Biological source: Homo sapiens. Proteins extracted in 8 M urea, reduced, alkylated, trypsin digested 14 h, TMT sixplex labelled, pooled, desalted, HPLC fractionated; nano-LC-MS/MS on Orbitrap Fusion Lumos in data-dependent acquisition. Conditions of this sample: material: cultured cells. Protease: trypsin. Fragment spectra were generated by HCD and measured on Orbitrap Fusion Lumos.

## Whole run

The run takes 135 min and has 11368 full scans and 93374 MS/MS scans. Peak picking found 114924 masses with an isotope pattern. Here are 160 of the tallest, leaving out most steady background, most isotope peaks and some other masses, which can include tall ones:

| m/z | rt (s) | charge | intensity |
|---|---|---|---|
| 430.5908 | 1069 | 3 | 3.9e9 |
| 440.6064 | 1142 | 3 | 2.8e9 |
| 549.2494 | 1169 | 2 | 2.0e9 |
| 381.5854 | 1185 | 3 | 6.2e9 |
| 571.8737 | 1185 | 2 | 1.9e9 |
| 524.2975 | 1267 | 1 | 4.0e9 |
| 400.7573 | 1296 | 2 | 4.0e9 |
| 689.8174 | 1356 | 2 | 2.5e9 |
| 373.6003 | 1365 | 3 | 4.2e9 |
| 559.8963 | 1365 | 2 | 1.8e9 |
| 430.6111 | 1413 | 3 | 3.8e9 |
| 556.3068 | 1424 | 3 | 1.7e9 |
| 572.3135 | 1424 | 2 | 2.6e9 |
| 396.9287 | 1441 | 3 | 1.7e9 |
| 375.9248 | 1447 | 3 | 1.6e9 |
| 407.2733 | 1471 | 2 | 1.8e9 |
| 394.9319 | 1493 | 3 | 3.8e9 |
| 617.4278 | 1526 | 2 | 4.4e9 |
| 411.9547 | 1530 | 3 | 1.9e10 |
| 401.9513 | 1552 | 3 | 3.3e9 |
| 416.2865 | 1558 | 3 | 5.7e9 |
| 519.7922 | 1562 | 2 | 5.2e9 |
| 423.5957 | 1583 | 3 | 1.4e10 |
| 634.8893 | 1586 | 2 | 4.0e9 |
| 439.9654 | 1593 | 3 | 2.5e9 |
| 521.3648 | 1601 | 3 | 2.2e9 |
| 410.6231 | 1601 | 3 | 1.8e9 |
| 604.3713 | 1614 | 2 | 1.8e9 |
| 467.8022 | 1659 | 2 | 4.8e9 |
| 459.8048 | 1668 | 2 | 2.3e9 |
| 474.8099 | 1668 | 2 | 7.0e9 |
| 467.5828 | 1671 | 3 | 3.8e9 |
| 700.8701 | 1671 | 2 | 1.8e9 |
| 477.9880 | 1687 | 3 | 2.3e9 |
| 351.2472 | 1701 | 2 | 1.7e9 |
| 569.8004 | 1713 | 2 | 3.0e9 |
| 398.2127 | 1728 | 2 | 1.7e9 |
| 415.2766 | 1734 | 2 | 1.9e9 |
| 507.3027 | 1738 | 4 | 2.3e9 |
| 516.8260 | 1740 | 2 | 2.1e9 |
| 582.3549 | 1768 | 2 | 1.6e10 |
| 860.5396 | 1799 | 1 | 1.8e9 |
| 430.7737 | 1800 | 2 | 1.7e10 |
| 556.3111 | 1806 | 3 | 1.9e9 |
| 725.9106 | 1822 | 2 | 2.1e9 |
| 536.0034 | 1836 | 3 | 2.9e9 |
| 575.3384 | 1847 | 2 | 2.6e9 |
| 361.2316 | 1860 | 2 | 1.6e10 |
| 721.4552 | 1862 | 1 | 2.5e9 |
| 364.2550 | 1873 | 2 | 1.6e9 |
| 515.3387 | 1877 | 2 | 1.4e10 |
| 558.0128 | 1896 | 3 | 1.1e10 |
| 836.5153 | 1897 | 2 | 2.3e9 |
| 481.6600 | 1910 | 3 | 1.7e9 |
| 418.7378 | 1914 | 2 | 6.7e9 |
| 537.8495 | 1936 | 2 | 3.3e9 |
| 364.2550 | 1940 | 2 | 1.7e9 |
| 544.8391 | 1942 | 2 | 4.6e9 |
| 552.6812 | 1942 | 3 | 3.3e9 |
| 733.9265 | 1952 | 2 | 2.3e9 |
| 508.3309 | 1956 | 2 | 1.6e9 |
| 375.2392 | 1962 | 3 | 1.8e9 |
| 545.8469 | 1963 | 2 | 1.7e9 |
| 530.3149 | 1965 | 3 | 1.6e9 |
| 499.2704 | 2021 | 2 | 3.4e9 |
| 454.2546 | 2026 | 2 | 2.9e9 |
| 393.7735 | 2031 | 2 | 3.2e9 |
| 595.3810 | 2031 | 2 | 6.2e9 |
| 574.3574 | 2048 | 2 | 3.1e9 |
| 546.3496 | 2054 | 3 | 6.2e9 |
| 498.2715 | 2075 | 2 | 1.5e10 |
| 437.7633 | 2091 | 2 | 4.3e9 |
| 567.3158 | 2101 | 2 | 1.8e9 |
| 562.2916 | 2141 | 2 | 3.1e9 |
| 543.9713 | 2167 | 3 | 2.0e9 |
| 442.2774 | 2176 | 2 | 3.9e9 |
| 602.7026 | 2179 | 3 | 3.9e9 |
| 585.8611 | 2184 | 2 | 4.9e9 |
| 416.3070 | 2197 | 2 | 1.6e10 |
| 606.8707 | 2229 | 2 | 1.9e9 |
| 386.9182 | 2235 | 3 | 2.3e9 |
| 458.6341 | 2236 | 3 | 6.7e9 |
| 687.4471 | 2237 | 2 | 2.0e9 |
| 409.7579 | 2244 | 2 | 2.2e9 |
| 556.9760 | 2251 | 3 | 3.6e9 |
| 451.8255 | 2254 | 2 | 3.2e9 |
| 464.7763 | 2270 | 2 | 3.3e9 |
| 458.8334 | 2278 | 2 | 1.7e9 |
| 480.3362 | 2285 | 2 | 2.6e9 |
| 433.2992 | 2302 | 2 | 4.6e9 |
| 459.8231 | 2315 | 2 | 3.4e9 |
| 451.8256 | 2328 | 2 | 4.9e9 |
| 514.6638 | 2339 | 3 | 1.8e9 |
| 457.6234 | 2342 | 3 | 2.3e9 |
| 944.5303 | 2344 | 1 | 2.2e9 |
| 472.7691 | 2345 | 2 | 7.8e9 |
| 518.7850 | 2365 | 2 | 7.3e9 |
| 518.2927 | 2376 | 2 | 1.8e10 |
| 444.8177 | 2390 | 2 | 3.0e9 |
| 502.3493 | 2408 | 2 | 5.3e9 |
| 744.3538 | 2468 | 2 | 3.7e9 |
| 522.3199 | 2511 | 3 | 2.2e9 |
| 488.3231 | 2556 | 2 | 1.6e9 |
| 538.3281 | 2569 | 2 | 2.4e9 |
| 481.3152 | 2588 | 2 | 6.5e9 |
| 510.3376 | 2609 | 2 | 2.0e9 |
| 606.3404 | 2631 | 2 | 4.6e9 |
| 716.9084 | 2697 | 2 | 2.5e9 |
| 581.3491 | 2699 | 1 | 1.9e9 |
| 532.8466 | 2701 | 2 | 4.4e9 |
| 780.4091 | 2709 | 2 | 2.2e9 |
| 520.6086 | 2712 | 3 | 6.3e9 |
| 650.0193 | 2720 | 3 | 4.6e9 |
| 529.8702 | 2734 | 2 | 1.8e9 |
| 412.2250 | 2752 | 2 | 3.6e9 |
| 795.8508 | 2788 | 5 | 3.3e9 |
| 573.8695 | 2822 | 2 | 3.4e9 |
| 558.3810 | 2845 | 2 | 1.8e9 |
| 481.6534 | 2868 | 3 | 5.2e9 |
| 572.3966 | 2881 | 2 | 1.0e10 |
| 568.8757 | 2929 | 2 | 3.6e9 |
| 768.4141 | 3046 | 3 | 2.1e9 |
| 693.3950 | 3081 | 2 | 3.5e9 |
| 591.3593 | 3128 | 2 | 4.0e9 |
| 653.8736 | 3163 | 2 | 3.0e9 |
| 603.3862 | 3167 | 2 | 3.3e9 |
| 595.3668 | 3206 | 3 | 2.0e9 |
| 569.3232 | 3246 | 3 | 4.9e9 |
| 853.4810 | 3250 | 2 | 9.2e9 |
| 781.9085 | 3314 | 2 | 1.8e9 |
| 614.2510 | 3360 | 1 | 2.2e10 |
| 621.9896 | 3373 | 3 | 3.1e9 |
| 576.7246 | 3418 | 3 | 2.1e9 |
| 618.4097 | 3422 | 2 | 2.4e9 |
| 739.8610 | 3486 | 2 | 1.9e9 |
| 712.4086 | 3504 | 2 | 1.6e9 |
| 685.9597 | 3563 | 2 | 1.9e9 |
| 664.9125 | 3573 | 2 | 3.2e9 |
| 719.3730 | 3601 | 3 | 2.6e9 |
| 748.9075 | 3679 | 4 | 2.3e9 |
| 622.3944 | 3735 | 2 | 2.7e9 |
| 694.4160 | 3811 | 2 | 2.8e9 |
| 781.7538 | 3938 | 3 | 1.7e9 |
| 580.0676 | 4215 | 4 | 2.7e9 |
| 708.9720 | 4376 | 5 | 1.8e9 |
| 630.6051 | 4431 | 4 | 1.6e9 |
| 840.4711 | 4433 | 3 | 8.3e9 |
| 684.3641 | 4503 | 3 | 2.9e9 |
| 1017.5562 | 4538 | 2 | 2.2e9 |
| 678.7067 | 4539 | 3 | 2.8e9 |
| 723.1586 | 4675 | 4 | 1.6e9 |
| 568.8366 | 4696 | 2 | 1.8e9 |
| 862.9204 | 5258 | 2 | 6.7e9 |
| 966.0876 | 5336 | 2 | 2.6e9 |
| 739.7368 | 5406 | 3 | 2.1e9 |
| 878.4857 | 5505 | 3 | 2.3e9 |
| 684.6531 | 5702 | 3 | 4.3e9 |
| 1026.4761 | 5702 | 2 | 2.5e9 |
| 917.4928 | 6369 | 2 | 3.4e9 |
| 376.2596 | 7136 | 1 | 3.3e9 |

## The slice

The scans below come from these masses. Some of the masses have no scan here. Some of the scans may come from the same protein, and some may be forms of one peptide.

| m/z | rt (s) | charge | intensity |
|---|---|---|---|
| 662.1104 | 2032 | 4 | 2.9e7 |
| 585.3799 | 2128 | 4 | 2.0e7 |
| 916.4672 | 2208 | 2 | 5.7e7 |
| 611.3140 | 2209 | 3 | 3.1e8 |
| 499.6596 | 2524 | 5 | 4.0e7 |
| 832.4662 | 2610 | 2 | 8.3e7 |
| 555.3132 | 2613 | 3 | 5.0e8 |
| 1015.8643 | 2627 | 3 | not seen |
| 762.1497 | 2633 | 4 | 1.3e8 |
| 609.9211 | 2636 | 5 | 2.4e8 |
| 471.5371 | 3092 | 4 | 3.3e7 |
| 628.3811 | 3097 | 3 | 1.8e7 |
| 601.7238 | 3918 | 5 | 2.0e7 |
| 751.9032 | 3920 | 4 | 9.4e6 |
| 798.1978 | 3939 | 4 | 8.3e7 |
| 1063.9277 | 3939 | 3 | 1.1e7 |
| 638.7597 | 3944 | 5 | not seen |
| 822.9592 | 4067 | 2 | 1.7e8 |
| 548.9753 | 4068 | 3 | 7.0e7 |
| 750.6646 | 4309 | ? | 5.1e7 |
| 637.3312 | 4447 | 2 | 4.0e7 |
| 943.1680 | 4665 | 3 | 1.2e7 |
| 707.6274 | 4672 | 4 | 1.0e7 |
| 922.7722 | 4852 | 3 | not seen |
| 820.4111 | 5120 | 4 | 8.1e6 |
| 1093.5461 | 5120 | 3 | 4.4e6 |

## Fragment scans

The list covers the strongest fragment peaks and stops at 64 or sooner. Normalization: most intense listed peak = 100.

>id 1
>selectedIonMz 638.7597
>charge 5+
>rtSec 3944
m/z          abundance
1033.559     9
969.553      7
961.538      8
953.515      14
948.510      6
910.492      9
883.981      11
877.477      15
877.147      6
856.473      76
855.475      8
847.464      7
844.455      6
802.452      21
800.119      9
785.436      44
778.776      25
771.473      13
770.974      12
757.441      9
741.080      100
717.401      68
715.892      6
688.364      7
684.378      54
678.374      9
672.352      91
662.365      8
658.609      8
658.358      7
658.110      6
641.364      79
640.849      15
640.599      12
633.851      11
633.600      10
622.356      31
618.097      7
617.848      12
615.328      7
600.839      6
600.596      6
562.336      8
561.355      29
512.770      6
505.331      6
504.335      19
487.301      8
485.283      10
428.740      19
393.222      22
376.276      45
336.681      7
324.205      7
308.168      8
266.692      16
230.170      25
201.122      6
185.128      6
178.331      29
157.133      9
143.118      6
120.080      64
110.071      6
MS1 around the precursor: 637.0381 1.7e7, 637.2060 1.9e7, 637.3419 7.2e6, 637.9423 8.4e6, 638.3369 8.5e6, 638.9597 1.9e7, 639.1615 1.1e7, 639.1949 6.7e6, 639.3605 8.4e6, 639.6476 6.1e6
Interpretation: (+229.16)-EAGAGGLAIAVEGPSK(+229.16)AEISFEDRK(+229.16)
Confidence in the match: near certain
Peak annotations: y16^3 at 741.080, b6 at 672.352, y13^3 at 641.364, b8 at 856.473, y15^3 at 717.401, imm(F) at 120.080, y14^3 at 684.378, y1 at 376.276, b7 at 785.436, y12^3 at 622.356, y17^3 at 778.776, tag ion at 230.170, y18^3 at 802.452, y2^2 at 266.692, int(LA-CO) at 157.133, a7 at 757.441, y9^2 at 662.365, y13^2 at 961.538, y3^2 at 324.205, b9 at 969.553, b5 at 615.328, int(LA) at 185.128, int(IS) at 201.122

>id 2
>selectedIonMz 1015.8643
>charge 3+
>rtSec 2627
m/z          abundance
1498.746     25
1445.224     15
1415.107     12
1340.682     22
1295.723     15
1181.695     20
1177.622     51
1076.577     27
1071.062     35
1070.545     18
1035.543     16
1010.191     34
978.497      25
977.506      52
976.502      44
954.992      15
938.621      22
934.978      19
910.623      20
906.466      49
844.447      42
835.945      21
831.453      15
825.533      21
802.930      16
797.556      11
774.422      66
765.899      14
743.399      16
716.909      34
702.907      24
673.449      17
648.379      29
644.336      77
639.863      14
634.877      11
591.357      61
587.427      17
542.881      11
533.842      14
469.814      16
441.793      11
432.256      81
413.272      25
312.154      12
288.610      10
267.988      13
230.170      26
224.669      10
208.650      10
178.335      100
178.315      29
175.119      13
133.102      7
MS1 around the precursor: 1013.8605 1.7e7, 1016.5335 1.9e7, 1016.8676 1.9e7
Interpretation: (+229.16)-K(+229.16)THIQDNHDGTYTVAYVPDVTGR
Confidence in the match: near certain
Peak annotations: y4 at 432.256, y6 at 644.336, b9^2 at 774.422, b6^2 at 591.357, y9 at 977.506, y11 at 1177.622, y8 at 906.466, b13-H2O^2 at 976.502, b11-H2O^2 at 844.447, b8^2 at 716.909, prec-NH3^3 at 1010.191, b7^2 at 648.379, y10 at 1076.577, tag ion at 230.170, b3^2 at 413.272, y14 at 1498.746, y12 at 1340.682, b4 at 938.621, b3 at 825.533, a4 at 910.623, b6 at 1181.695, b12^2 at 934.978, b1 at 587.427, b4^2 at 469.814, b10^2 at 802.930, y7 at 743.399, b5^2 at 533.842, b7-NH3^2 at 639.863, b9-NH3^2 at 765.899, y1 at 175.119, int(VPD) at 312.154

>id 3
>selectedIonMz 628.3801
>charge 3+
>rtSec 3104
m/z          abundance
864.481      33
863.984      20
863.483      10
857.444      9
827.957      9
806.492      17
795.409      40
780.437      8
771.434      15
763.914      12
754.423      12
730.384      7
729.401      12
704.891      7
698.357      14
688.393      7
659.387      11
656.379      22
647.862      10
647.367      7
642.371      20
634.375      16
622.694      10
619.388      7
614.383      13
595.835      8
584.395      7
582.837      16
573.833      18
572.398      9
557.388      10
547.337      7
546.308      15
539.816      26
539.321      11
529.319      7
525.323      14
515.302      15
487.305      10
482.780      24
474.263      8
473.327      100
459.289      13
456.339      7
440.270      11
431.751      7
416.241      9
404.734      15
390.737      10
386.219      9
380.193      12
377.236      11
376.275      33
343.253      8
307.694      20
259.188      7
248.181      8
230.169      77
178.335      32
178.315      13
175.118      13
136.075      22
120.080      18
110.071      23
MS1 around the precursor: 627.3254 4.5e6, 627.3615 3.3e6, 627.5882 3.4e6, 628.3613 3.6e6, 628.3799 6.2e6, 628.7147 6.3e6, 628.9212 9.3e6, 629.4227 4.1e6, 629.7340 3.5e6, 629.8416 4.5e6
Interpretation: (+229.16)-LRN(+0.98)GHVGISFVPK(+229.16)
Confidence in the match: near certain
Peak annotations: y2 at 473.327, tag ion at 230.169, y1 at 376.275, b7^2 at 482.780, imm(H) at 110.071, b3^2 at 307.694, imm(F) at 120.080, b9-H2O^2 at 573.833, y5 at 806.492, b9^2 at 582.837, b5^2 at 404.734, b3 at 614.383, b8^2 at 539.321, b10-NH3^2 at 647.862, y3 at 572.398, b7-NH3^2 at 474.263, b1 at 343.253, b10-H2O^2 at 647.367

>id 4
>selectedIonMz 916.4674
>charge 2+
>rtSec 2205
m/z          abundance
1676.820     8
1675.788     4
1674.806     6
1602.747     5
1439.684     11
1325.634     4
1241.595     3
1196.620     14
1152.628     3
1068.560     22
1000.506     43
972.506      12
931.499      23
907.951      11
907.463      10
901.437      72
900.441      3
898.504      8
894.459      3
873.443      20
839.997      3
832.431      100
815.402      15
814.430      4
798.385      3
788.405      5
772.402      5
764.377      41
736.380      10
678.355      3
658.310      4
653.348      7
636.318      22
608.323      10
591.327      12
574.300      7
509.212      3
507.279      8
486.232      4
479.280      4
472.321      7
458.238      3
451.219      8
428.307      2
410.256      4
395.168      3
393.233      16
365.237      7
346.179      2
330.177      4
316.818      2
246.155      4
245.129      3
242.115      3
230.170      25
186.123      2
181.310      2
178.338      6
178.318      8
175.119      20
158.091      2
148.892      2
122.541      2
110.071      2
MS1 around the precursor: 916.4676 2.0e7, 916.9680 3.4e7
Interpretation: (+229.16)-YNEQHVPGSPFTAR
Confidence in the match: near certain
Peak annotations: y8 at 832.431, b5 at 901.437, b6 at 1000.506, b4 at 764.377, tag ion at 230.170, y9 at 931.499, b3 at 636.318, y10 at 1068.560, a5 at 873.443, y1 at 175.119, b1 at 393.233, y8-NH3 at 815.402, y11 at 1196.620, y5 at 591.327, a6 at 972.506, prec-NH3^2 at 907.951, y13 at 1439.684, a3 at 608.323, a4 at 736.380, prec-H2O^2 at 907.463, b2 at 507.279, a1 at 365.237, y5-NH3 at 574.300, y8-H2O at 814.430, y2 at 246.155, a2 at 479.280, int(PGSPF) at 486.232, y3-NH3 at 330.177, int(PGS) at 242.115, int(PF) at 245.129, b9 at 1241.595, int(EQH) at 395.168, y6 at 678.355, int(NEQH) at 509.212, int(PFT) at 346.179, imm(H) at 110.071, y1-NH3 at 158.091

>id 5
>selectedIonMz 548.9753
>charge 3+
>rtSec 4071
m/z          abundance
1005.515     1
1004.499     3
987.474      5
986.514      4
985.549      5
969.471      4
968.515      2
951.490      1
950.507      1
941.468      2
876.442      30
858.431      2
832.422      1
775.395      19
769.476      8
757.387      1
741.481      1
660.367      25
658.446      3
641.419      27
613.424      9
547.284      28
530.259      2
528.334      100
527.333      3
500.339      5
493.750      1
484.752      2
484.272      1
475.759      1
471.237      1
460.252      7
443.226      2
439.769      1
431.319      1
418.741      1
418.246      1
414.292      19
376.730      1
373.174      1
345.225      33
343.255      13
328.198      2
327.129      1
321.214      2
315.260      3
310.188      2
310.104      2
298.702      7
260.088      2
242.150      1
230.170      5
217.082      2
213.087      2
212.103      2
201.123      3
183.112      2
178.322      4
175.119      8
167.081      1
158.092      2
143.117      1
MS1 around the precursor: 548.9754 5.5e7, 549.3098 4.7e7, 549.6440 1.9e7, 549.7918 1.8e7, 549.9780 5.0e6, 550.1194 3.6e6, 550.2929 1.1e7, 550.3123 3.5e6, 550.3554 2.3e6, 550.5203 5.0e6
Interpretation: (+229.16)-IANLQTDLSDGLR
Confidence in the match: near certain
Peak annotations: b3 at 528.334, y3 at 345.225, y8 at 876.442, y5 at 547.284, b4 at 641.419, y6 at 660.367, y7 at 775.395, b2 at 414.292, b1 at 343.255, a4 at 613.424, y1 at 175.119, b5 at 769.476, y4 at 460.252, a3 at 500.339, y9-NH3 at 987.474, b7 at 985.549, tag ion at 230.170, a1 at 315.260, int(LS) at 201.123, y9 at 1004.499, y8-H2O at 858.431, y1-NH3 at 158.092, y3-NH3 at 328.198, int(TD) at 217.082, int(LS-H2O) at 183.112, int(SDG) at 260.088, y4-NH3 at 443.226, y5-NH3 at 530.259, y9-H2O^2 at 493.750, a5 at 741.481, int(LQ) at 242.150, y7-H2O at 757.387, int(LSDG) at 373.174

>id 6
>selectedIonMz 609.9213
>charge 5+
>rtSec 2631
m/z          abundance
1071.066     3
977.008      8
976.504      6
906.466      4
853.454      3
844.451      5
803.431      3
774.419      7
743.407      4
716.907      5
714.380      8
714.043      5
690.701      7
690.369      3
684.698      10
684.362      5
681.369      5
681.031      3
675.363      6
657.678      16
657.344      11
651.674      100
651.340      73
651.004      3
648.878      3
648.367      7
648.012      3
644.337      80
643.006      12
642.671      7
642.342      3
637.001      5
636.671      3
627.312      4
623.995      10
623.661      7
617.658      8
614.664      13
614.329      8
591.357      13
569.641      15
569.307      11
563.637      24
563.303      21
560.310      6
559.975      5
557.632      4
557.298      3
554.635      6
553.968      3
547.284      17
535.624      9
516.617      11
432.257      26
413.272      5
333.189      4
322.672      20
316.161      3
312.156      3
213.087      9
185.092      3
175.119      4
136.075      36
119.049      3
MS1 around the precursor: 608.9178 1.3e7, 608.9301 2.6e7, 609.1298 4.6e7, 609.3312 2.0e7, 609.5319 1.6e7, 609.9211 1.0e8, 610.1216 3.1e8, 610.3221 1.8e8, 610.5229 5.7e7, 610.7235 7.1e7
Same neutral mass as scan 2, in a different charge state and at about the same time. The peaks in common include scan 2's b6^2, b8^2, b9^2, y1, y4, y6, y7 and y8.
Interpretation: (+229.16)-K(+229.16)THIQDNHDGTYTVAYVPDVTGR
Confidence in the match: near certain
Peak annotations: y6 at 644.337, imm(Y) at 136.075, y4 at 432.257, y6^2 at 322.672, y5 at 547.284, b13^3 isotope at 657.678, b11^3 isotope at 569.641, b6^2 at 591.357, b13^3 at 657.344, b11^3 at 569.307, b9^3 at 516.617, b12^3 isotope at 623.995, b10^3 at 535.624, int(PD) at 213.087, b13-H2O^2 isotope at 977.008, b15^3 isotope at 714.380, b12^3 at 623.661, b9^2 at 774.419, b14^3 isotope at 690.701, b13-H2O^2 at 976.504, b8^2 at 716.907, b15^3 at 714.043, b3^2 at 413.272, b11-H2O^2 at 844.451, y3 at 333.189, y8 at 906.466, y1 at 175.119, y6-NH3 at 627.312, y7 at 743.407, b14^3 at 690.369, int(VPD) at 312.156, y3-NH3 at 316.161, int(PD-CO) at 185.092, b11^2 at 853.454

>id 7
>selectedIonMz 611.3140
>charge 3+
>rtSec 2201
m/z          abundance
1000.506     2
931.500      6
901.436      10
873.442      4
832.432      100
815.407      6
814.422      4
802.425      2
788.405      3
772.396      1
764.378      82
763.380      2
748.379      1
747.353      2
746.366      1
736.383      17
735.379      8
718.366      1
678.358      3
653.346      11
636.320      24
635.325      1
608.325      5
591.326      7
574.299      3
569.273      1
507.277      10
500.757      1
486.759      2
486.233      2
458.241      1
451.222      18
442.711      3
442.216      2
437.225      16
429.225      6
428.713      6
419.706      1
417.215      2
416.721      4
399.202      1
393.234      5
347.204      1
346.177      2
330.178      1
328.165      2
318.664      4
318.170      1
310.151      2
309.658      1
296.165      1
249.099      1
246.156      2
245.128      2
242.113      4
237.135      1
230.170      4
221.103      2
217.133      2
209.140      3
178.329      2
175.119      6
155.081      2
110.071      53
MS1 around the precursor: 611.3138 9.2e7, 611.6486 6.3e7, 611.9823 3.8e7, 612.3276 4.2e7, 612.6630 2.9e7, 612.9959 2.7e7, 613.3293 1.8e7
Same neutral mass as scan 4, at another charge and at about the same time. Recurring here: scan 4's b5, b6, y1, y2, y5, y6, y8 and y9.
Interpretation: (+229.16)-YNEQHVPGSPFTAR
Confidence in the match: near certain
Peak annotations: y8 at 832.432, b4 at 764.378, imm(H) at 110.071, b3 at 636.320, b5^2 at 451.222, a4 at 736.383, b2 at 507.277, b5 at 901.436, y7 at 735.379, y5 at 591.326, y1 at 175.119, y9 at 931.500, y8-NH3 at 815.407, b1 at 393.234, a3 at 608.325, a5 at 873.442, tag ion at 230.170, int(PGS) at 242.113, y8-H2O at 814.422, y8^2 at 416.721, y6 at 678.358, y5-NH3 at 574.299, int(HV-CO) at 209.140, b5-NH3^2 at 442.711, b5-H2O^2 at 442.216, int(PG) at 155.081, int(PFTA) at 417.215, int(PGSPF) at 486.233, int(PFT) at 346.177, int(PF-CO) at 217.133, b4-NH3 at 747.353, int(PF) at 245.128, b6 at 1000.506, y2 at 246.156, int(PFT-H2O) at 328.165, b4-H2O at 746.366, b6^2 at 500.757, int(HV) at 237.135, y3-NH3 at 330.178, y5^2 at 296.165, y3 at 347.204

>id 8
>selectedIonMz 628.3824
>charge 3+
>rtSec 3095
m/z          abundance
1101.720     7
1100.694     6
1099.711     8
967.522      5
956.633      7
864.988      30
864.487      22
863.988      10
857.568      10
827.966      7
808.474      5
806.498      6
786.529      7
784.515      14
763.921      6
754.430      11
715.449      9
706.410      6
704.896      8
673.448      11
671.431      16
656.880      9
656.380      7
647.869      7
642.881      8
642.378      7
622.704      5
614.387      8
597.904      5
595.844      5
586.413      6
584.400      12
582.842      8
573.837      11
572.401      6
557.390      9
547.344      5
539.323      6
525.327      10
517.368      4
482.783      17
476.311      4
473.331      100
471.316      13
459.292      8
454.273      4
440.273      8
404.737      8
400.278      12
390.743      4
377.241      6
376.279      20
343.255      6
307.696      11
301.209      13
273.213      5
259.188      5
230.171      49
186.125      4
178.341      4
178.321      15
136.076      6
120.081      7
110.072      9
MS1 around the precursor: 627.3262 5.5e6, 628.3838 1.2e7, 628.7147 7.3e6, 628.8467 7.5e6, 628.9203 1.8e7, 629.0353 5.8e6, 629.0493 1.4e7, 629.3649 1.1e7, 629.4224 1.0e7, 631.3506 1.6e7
The same precursor as scan 3 and at about the same time. Recurring here: that scan's b5^2, b7^2, b8^2, b9^2, y1, y2, y3 and y5.
Interpretation: (+229.16)-LRN(+0.98)GHVGISFVPK(+229.16)
Confidence in the match: very likely
Peak annotations: y2 at 473.331, tag ion at 230.171, y1 at 376.279, b7^2 at 482.783, b9-H2O^2 at 573.837, b12^2 at 754.430, b3^2 at 307.696, imm(H) at 110.072, b10^2 isotope at 656.880, b5^2 at 404.737, b3 at 614.387, b9^2 at 582.842, imm(F) at 120.081, b10^2 at 656.380, b10-NH3^2 at 647.869, b8^2 at 539.323, y5 at 806.498, b1 at 343.255, y3 at 572.401, prec-NH3^3 at 622.704, b5 at 808.474, b6^2 at 454.273

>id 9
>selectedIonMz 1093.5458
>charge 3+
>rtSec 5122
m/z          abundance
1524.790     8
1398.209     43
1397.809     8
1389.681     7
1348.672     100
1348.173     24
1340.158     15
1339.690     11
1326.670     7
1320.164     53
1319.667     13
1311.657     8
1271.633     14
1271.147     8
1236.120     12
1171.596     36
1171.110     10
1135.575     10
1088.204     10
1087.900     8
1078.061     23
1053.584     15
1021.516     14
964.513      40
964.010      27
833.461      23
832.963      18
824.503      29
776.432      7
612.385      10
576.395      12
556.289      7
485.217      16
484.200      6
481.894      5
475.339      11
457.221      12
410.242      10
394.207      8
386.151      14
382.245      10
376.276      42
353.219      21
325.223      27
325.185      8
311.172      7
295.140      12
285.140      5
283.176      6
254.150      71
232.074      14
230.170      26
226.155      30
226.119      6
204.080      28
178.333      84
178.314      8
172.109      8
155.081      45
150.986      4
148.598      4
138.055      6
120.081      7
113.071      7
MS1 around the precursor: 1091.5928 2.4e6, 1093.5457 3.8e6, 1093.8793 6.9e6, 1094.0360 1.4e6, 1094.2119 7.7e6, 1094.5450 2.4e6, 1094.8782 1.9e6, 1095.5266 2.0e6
Interpretation: C(+57.02)APGVVGPAEADIDFDIIRNDNDTFTVK(+229.16)
Confidence in the match: near certain
Peak annotations: int(PGV) at 254.150, y1 at 376.276, y14^2 isotope at 964.513, y5 at 824.503, a2 at 204.080, y14^2 at 964.010, tag ion at 230.170, y22^2 at 1348.173, y16^2 at 1078.061, y12^2 isotope at 833.461, int(PGVV) at 353.219, y12^2 at 832.963, b5 at 485.217, y7 at 1053.584, b4 at 386.151, b2 at 232.074, y15^2 at 1021.516, y21^2 at 1319.667, y3 at 576.395, a5 at 457.221, y2 at 475.339, y18^2 at 1171.110, int(PGVVG) at 410.242, y17^2 at 1135.575, int(APGV) at 325.185, y20^2 at 1271.147, imm(F) at 120.081, y11^2 at 776.432, int(APG) at 226.119

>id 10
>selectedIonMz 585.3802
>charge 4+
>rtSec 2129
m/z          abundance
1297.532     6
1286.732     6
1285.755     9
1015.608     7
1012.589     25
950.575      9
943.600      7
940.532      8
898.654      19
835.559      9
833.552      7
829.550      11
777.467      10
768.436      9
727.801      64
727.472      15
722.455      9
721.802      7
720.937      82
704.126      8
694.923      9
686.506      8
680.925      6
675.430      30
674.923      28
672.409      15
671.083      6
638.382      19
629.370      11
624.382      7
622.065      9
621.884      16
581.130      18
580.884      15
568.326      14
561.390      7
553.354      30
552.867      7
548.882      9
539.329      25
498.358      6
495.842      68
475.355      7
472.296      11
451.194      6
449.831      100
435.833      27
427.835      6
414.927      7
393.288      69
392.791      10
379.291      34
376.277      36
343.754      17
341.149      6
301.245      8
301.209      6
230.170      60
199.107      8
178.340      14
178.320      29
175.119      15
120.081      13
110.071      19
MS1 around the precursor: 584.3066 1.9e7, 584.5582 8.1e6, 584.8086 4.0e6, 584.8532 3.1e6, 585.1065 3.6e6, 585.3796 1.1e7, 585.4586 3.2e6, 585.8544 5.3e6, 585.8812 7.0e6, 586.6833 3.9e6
Interpretation: (+229.16)-VK(+229.16)VLPTHDASK(+229.16)VK(+229.16)
Confidence in the match: near certain
Peak annotations: b4^2 at 449.831, y9^2 at 720.937, b3^2 at 393.288, y5^2 at 495.842, tag ion at 230.170, y1 at 376.277, b8^2 isotope at 675.430, y6^2 at 553.354, b8^2 at 674.923, b4 at 898.654, imm(H) at 110.071, prec-NH3^4 at 581.130, b2^2 at 343.754, y7^2 at 621.884, y8^2 at 672.409, prec-H2O^4 at 580.884, b6^2 at 548.882, b11^3 at 622.065, b2 at 686.506, int(PT) at 199.107, a1 at 301.245, y7^3 at 414.927, int(PTHD) at 451.194, b5^2 at 498.358

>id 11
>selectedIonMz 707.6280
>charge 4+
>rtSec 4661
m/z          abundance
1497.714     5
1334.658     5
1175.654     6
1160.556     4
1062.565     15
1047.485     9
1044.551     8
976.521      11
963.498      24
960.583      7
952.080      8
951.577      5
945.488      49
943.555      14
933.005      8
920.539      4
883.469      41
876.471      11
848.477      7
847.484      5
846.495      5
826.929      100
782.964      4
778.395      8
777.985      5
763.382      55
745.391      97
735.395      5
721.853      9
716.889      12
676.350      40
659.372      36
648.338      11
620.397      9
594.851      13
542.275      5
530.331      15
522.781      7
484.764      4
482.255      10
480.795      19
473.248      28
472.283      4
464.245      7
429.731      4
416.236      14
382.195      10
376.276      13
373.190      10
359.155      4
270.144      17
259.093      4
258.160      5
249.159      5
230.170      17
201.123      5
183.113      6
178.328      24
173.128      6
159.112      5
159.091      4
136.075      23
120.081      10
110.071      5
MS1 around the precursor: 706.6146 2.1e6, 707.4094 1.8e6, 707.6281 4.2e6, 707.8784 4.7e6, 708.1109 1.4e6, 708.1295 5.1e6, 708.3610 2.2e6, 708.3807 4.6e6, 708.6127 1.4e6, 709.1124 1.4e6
Interpretation: (+229.16)-EGPYSISVLYGDEEVPRSPFK(+229.16)
Confidence in the match: near certain
Peak annotations: y12^2 at 826.929, y11^2 at 745.391, b5 at 763.382, b7-H2O at 945.488, y13^2 at 883.469, b4 at 676.350, y9^2 at 659.372, b7 at 963.498, imm(Y) at 136.075, y6^2 at 480.795, tag ion at 230.170, b8 at 1062.565, y7^2 at 530.331, y6-NH3 at 943.555, b2 at 416.236, y1 at 376.276, y8^2 at 594.851, y10^2 at 716.889, y15^2 at 976.521, b6 at 876.471, imm(F) at 120.081, y3 at 620.397, y14^2 at 933.005, b8-H2O at 1044.551, y6 at 960.583, a6 at 848.477, int(SI-H2O) at 183.113, b9 at 1175.654, int(SI-CO) at 173.128, int(SI) at 201.123, int(EE) at 259.093, y6-NH3^2 at 472.283

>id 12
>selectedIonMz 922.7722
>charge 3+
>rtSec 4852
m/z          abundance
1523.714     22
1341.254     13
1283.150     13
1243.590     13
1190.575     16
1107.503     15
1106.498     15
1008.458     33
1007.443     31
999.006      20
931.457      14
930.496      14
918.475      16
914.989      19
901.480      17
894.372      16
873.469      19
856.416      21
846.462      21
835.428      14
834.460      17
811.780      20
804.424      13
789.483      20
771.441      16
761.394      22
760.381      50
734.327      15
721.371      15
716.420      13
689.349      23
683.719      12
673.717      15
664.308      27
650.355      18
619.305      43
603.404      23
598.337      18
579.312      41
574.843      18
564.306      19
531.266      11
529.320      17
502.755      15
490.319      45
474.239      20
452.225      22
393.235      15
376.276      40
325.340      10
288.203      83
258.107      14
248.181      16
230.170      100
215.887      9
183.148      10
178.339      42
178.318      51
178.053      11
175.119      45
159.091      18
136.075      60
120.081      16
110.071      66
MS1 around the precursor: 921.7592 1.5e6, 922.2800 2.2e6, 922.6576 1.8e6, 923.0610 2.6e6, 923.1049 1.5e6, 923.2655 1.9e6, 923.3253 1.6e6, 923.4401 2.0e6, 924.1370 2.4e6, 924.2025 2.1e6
Interpretation: (+229.16)-YWPQEAGEYAVHVLC(+57.02)N(+0.98)SEDIR
Confidence in the match: near certain
Peak annotations: tag ion at 230.170, y2 at 288.203, imm(H) at 110.071, imm(Y) at 136.075, y1 at 175.119, y5 at 619.305, b2 at 579.312, y8 at 1007.443, b11 at 1523.714, imm(W) at 159.091, y7 at 894.372, b8 at 1190.575, b1 at 393.235, y6 at 734.327, y9 isotope at 1107.503, y9 at 1106.498, int(EAG) at 258.107, y10 at 1243.590, b4 at 804.424

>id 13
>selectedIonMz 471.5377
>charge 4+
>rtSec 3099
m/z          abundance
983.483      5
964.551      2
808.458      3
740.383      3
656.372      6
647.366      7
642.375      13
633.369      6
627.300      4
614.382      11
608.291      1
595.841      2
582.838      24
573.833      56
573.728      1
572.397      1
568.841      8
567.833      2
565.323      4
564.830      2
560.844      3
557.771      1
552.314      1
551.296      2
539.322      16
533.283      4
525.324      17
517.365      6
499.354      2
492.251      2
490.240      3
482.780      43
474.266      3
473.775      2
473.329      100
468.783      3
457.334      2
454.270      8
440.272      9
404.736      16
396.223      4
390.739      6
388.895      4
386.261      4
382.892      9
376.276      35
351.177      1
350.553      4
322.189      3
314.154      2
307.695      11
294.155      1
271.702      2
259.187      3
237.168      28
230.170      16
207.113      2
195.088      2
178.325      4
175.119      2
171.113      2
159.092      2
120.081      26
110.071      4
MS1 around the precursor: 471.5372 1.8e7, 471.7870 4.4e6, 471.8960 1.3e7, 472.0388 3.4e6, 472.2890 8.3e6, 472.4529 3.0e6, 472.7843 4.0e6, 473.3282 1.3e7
The same neutral mass as scan 3, at another charge and at about the same time. The peaks in common include that scan's b3^2, b5^2, b7^2, b8^2, b9^2, y1, y2 and y3.
Interpretation: (+229.16)-LRN(+0.98)GHVGISFVPK(+229.16)
Confidence in the match: near certain
Peak annotations: y2 at 473.329, b9-H2O^2 at 573.833, b7^2 at 482.780, y1 at 376.276, y2^2 at 237.168, imm(F) at 120.081, b9^2 at 582.838, tag ion at 230.170, b5^2 at 404.736, b8^2 at 539.322, b3^2 at 307.695, b3 at 614.382, b6^2 at 454.270, b10-H2O^2 at 647.366, b10^2 at 656.372, imm(H) at 110.071, b5-NH3^2 at 396.223, b9^3 at 388.895, b7^3 at 322.189, b7-NH3^2 at 474.266, b5 at 808.458, b2 at 499.354, b7-H2O^2 at 473.775, b7 at 964.551, int(GI) at 171.113, int(GH) at 195.088, int(GHV) at 294.155, int(GHVG) at 351.177, y3 at 572.397

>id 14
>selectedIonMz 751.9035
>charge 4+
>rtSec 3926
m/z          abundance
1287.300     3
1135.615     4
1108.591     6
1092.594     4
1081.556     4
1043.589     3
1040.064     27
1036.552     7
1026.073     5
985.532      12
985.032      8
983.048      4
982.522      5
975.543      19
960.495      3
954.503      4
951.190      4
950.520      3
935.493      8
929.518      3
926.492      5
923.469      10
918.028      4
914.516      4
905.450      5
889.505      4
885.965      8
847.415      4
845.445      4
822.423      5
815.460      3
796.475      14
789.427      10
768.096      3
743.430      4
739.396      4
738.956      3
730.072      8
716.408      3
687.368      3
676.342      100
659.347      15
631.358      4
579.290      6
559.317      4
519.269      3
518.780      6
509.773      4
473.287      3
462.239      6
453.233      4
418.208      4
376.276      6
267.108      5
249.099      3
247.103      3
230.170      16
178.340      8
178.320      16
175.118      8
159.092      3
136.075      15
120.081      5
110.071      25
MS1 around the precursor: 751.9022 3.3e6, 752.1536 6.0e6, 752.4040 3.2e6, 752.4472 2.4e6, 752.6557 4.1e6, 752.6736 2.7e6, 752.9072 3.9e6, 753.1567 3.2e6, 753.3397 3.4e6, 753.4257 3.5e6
Interpretation: DK(+229.16)GEYTLVVK(+229.16)WGDEHIPGSPYR
Confidence in the match: near certain
Peak annotations: y6 at 676.342, b14^2 at 1040.064, imm(H) at 110.071, b13^2 at 975.543, tag ion at 230.170, b4 at 659.347, imm(Y) at 136.075, b10^2 at 796.475, y15^2 isotope at 985.532, b6 at 923.469, y7 at 789.427, y1 at 175.118, y15^2 at 985.032, y14^2 at 935.493, y13^2 at 885.965, b7 at 1036.552, b7^2 at 518.780, y5 at 579.290, b6^2 at 462.239, b15^2 at 1108.591, int(EH) at 267.108, y8 at 926.492, b5 at 822.423, b6-H2O at 905.450, b8 at 1135.615, b7-H2O^2 at 509.773, b15^3 at 739.396, b8-H2O^2 at 559.317, b12^2 at 918.028, y3-NH3 at 418.208, b11^2 at 889.505, b6-H2O^2 at 453.233, a4 at 631.358, b2 at 473.287, int(EH-H2O) at 249.099, y9-H2O^2 at 519.269, imm(W) at 159.092

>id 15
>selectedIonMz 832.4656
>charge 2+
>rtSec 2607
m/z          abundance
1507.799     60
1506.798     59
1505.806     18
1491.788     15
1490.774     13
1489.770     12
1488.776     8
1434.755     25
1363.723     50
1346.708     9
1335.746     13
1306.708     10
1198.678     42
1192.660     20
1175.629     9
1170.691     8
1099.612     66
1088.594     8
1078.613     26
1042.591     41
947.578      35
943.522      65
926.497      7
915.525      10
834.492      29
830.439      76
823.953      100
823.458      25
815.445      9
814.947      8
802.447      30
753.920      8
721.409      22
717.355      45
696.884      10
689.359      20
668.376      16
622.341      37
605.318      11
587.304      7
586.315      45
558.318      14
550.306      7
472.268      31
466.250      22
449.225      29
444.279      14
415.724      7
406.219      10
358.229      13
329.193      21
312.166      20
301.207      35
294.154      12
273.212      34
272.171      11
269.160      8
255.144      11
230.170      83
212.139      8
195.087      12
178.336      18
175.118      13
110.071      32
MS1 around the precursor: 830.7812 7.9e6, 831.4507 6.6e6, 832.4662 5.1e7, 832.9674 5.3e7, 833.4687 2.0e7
Interpretation: (+229.16)-AGNNMLLVGVHGPR
Confidence in the match: near certain
Peak annotations: prec-NH3^2 at 823.953, tag ion at 230.170, b6 at 830.439, b9 at 1099.612, b7 at 943.522, y13 at 1363.723, b5 at 717.355, b4 at 586.315, b10 at 1198.678, b8 at 1042.591, y6 at 622.341, y9 at 947.578, b1 at 301.207, a1 at 273.212, imm(H) at 110.071, b3 at 472.268, a6 at 802.447, y8 at 834.492, y4-NH3 at 449.225, y10 at 1078.613, prec-H2O^2 at 823.458, y4 at 466.250, y7 at 721.409, y3 at 329.193, y3-NH3 at 312.166, y11 at 1192.660, a5 at 689.359, b11^2 at 668.376, a4 at 558.318, a3 at 444.279, b2 at 358.229, b11 at 1335.746, y1 at 175.118, int(HG) at 195.087, int(GVH) at 294.154, y2 at 272.171, y6-NH3 at 605.318, y2-NH3 at 255.144, y12 at 1306.708, a7 at 915.525, b12^2 at 696.884, y11-NH3 at 1175.629, y13-NH3 at 1346.708, a10 at 1170.691, b7-NH3 at 926.497

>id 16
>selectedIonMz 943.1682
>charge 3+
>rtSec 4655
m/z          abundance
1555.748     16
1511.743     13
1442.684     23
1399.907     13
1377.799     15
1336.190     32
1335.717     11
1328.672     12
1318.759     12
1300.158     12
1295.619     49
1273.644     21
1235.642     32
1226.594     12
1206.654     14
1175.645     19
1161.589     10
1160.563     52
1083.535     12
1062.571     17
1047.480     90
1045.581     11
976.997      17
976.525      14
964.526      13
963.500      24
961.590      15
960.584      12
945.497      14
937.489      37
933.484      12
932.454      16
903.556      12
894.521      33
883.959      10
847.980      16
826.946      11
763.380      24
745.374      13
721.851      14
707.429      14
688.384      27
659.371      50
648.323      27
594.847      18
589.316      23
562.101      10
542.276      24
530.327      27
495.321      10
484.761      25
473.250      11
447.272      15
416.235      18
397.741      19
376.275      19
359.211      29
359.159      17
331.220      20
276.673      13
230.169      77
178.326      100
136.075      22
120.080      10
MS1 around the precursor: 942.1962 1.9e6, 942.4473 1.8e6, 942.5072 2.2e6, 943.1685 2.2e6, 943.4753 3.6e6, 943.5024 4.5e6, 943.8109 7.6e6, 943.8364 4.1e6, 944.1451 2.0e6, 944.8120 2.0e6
Same neutral mass as scan 11, in a different charge state and at about the same time. Recurring here: that scan's b8, b9, y1, y6, y7^2, y8^2, y9^2 and y15^2.
Interpretation: (+229.16)-EGPYSISVLYGDEEVPRSPFK(+229.16)
Confidence in the match: near certain
Peak annotations: tag ion at 230.169, y9^2 at 659.371, prec-NH3^3 at 937.489, b1 at 359.211, y7^2 at 530.327, b7 at 963.500, b5 at 763.380, imm(Y) at 136.075, a1 at 331.220, y1 at 376.275, b9 at 1175.645, b2 at 416.235, y8^2 at 594.847, b8 at 1062.571, b7-H2O at 945.497, y15^2 at 976.525, y4 at 707.429, y19^2 at 1206.654, b5-H2O at 745.374, b20^2 at 1226.594, y6 at 960.584, imm(F) at 120.080
Likely co-fragmented peptide: (+229.16)-TSGNVEDDLIIFPDDC(+57.02)EFK(+229.16)R, 3+, precursor 943.48. Ions: b4 at 589.316, b5 at 688.384, b7 at 932.454, b8 at 1047.480, b9 at 1160.563, b10 at 1273.644, y8 at 1295.619, y9 at 1442.684

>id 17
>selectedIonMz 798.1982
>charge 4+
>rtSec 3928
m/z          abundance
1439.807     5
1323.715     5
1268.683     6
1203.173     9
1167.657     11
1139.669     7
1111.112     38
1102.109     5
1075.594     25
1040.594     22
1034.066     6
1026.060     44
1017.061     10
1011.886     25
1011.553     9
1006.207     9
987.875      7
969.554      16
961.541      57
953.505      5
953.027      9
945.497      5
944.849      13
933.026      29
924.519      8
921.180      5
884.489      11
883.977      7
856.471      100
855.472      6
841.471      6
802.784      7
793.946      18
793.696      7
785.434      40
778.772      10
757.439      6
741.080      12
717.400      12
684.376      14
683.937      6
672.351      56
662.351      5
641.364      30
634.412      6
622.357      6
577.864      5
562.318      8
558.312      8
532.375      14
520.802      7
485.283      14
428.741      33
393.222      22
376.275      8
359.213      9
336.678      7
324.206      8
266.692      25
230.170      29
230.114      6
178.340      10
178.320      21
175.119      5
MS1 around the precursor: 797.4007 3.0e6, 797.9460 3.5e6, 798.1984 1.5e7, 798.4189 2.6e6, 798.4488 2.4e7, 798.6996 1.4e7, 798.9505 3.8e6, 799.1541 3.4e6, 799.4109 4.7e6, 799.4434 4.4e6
Same neutral mass as scan 1, at another charge and at about the same time. Shared peaks include scan 1's y9^2, y12^3, y13^2, y13^3, y14^3, y15^3, y16^3 and y17^3.
Interpretation: (+229.16)-EAGAGGLAIAVEGPSK(+229.16)AEISFEDRK(+229.16)
Confidence in the match: near certain
Peak annotations: b8 at 856.471, y13^2 at 961.541, b6 at 672.351, y14^2 at 1026.060, b7 at 785.434, y16^2 at 1111.112, y13^3 at 641.364, y12^2 at 933.026, tag ion at 230.170, y2^2 at 266.692, y15^2 at 1075.594, b10 at 1040.594, prec-NH3^4 at 793.946, b9 at 969.554, y2 at 532.375, y14^3 at 684.376, y16^3 at 741.080, y15^3 at 717.400, y17^2 at 1167.657, y14-H2O^2 at 1017.061, y17^3 at 778.772, y13-NH3^2 at 953.027, b1 at 359.213, y18^2 at 1203.173, b4 at 558.312, y3^2 at 324.206, y1 at 376.275, y7^2 at 562.318, y12-NH3^2 at 924.519, b11 at 1139.669, prec-H2O^4 at 793.696, y12^3 at 622.357, a7 at 757.439, b18^2 at 1034.066, y16-H2O^2 at 1102.109, y9 at 1323.715, y9^2 at 662.351

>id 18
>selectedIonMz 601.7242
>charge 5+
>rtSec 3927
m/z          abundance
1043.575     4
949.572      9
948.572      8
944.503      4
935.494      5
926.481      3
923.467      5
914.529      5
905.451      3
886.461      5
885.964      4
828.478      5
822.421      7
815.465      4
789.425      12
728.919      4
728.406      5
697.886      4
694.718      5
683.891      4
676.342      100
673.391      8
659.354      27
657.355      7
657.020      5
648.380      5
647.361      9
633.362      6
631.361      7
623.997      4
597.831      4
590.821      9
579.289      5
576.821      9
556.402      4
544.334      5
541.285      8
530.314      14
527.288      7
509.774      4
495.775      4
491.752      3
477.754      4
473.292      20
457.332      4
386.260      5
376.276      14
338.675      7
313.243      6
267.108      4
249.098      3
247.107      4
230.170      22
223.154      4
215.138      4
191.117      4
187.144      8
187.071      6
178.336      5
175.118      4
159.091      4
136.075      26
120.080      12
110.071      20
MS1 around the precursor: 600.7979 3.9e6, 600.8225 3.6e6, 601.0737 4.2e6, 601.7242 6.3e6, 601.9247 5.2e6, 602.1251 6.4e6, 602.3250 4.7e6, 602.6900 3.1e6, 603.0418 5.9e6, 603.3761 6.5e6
The same neutral mass as scan 14, at another charge and at about the same time. Shared peaks include that scan's b6, y1, y5, y6, y7, y8, y13^2 and y14^2.
Interpretation: DK(+229.16)GEYTLVVK(+229.16)WGDEHIPGSPYR
Confidence in the match: near certain
Peak annotations: y6 at 676.342, b4 at 659.354, imm(Y) at 136.075, tag ion at 230.170, imm(H) at 110.071, b2 at 473.292, b3 at 530.314, y7 at 789.425, int(TL-CO) at 187.144, y15^3 isotope at 657.355, y6^2 at 338.675, a4 at 631.361, b5 at 822.421, int(GE) at 187.071, b6 at 923.467, y16^3 at 694.718, y13^2 isotope at 886.461, y14^2 at 935.494, y15^3 at 657.020, y17^3 at 728.406, y5 at 579.289, y1 at 175.118, int(EH) at 267.108, y14^3 at 623.997, int(VVK(+229.16)) at 556.402, b7-H2O^2 at 509.774, y13^2 at 885.964, int(TL) at 215.138, imm(W) at 159.091, int(VK(+229.16)) at 457.332, y8 at 926.481, int(EH-H2O) at 249.098, b6-H2O at 905.451

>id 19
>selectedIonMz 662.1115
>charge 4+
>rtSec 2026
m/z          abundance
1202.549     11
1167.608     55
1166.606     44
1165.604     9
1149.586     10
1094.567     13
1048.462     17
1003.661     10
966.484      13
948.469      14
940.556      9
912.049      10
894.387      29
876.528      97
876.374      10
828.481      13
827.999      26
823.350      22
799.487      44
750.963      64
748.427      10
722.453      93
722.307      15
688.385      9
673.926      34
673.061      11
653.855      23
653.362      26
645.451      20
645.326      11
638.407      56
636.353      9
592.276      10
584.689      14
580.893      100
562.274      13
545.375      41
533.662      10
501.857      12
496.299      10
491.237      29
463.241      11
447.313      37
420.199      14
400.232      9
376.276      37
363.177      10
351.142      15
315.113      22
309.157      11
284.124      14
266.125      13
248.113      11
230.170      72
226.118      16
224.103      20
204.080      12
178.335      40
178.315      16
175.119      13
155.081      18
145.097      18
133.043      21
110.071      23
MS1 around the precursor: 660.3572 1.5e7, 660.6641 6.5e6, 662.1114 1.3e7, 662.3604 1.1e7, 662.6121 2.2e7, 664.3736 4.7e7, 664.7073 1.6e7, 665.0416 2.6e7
Interpretation: ATC(+57.02)APQHGAPGPGPADASK(+229.16)VVAK(+229.16)
Confidence in the match: near certain
Peak annotations: y7^2 at 580.893, y14^2 at 876.528, y10^2 at 722.453, tag ion at 230.170, y11^2 at 750.963, y8^2 at 638.407, y12^2 at 799.487, y6^2 at 545.375, y1 at 376.276, y2 at 447.313, y9^2 at 673.926, b9 at 894.387, int(PQHGA) at 491.237, y13^2 at 827.999, imm(H) at 110.071, b3-H2O at 315.113, b8 at 823.350, imm(C(cam)) at 133.043, y4 at 645.451, b2-H2O at 155.081, a2 at 145.097, b11 at 1048.462, int(PQ) at 226.118, y14^3 at 584.689, int(PAD) at 284.124, int(PQHG) at 420.199, int(QH) at 266.125, y5^2 at 501.857, int(PGPG) at 309.157, y17^3 at 673.061, b13 at 1202.549, int(PQH) at 363.177, b9-H2O at 876.374, y15^2 at 912.049, y16^2 at 940.556

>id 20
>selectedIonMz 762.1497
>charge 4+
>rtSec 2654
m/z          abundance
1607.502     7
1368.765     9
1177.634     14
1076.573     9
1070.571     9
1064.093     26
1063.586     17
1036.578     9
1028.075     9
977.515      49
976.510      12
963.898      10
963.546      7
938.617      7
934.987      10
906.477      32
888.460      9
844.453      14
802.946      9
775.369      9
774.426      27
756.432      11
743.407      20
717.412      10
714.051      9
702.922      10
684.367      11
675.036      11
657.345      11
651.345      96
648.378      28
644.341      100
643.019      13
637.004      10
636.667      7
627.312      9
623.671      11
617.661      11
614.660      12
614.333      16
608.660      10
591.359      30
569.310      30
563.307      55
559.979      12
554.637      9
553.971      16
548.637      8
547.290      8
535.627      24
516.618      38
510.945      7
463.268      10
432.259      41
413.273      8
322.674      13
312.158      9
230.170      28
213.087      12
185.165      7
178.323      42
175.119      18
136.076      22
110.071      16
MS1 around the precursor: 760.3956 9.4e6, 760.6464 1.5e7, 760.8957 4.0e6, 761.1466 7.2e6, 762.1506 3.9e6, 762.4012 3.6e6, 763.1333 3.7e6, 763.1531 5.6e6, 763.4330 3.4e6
The same neutral mass as scan 6, at another charge and at about the same time. Recurring here: scan 6's b15^3, y1, y4, y5, y6, y6^2, y7 and y8.
Interpretation: (+229.16)-K(+229.16)THIQDNHDGTYTVAYVPDVTGR
Confidence in the match: near certain
Peak annotations: y6 at 644.341, y9 at 977.515, y4 at 432.259, b9^3 at 516.618, y8 at 906.477, b11^3 at 569.310, b6^2 at 591.359, tag ion at 230.170, b7^2 at 648.378, b9^2 at 774.426, b10^3 at 535.627, imm(Y) at 136.076, y7 at 743.407, y1 at 175.119, imm(H) at 110.071, y11 at 1177.634, b11-H2O^2 at 844.453, y6^2 at 322.674, int(PD) at 213.087, b13-H2O^2 at 976.510, b12^3 at 623.671, b13^3 at 657.345, b12^2 at 934.987, b15^3 at 714.051, int(VPD) at 312.158, b15^2 at 1070.571, y10 at 1076.573, b10^2 at 802.946, y6-NH3 at 627.312, y8-H2O at 888.460, b3^2 at 413.273, y5 at 547.290, b4 at 938.617

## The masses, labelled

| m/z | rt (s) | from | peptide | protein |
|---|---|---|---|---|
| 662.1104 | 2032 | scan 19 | ATC(+57.02)APQHGAPGPGPADASK(+229.16)VVAK(+229.16) | FLNA |
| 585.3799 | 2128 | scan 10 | (+229.16)-VK(+229.16)VLPTHDASK(+229.16)VK(+229.16) | FLNA |
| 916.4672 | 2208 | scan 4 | (+229.16)-YNEQHVPGSPFTAR | FLNA |
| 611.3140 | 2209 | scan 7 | (+229.16)-YNEQHVPGSPFTAR | FLNA |
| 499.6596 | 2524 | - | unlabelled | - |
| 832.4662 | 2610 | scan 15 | (+229.16)-AGNNMLLVGVHGPR | FLNA |
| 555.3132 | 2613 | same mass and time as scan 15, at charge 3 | (+229.16)-AGNNMLLVGVHGPR | FLNA |
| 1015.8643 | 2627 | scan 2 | (+229.16)-K(+229.16)THIQDNHDGTYTVAYVPDVTGR | FLNA |
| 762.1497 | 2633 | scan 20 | (+229.16)-K(+229.16)THIQDNHDGTYTVAYVPDVTGR | FLNA |
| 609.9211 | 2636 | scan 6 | (+229.16)-K(+229.16)THIQDNHDGTYTVAYVPDVTGR | FLNA |
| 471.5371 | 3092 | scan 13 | (+229.16)-LRN(+0.98)GHVGISFVPK(+229.16) | FLNA |
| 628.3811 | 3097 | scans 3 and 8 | (+229.16)-LRN(+0.98)GHVGISFVPK(+229.16) | FLNA |
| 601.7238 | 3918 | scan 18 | DK(+229.16)GEYTLVVK(+229.16)WGDEHIPGSPYR | FLNA |
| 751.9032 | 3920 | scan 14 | DK(+229.16)GEYTLVVK(+229.16)WGDEHIPGSPYR | FLNA |
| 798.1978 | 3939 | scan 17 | (+229.16)-EAGAGGLAIAVEGPSK(+229.16)AEISFEDRK(+229.16) | FLNA |
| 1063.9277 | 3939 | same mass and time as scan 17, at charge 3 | (+229.16)-EAGAGGLAIAVEGPSK(+229.16)AEISFEDRK(+229.16) | FLNA |
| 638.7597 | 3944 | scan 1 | (+229.16)-EAGAGGLAIAVEGPSK(+229.16)AEISFEDRK(+229.16) | FLNA |
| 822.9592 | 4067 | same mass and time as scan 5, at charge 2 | (+229.16)-IANLQTDLSDGLR | FLNA |
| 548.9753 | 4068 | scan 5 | (+229.16)-IANLQTDLSDGLR | FLNA |
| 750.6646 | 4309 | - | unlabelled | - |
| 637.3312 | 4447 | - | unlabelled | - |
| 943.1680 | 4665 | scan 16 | (+229.16)-EGPYSISVLYGDEEVPRSPFK(+229.16) | FLNA |
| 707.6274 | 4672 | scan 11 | (+229.16)-EGPYSISVLYGDEEVPRSPFK(+229.16) | FLNA |
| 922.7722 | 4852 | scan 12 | (+229.16)-YWPQEAGEYAVHVLC(+57.02)N(+0.98)SEDIR | FLNA |
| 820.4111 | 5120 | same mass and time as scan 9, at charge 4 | C(+57.02)APGVVGPAEADIDFDIIRNDNDTFTVK(+229.16) | FLNA |
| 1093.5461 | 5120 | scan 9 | C(+57.02)APGVVGPAEADIDFDIIRNDNDTFTVK(+229.16) | FLNA |

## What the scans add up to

- Scans 1, 2, 3, 4, 5, 6, 7, 8, 9, 10, 11, 12, 13, 14, 15, 16, 17, 18, 19 and 20: 12 peptides of Filamin-A (FLNA, P21333). These scans cover residues 64-76, 635-655, 810-837, 1516-1549, 1593-1615, 1938-1951, 2002-2014, 2265-2289, 2541-2563, 2585-2598 and 2622-2643 of its 2647 residues.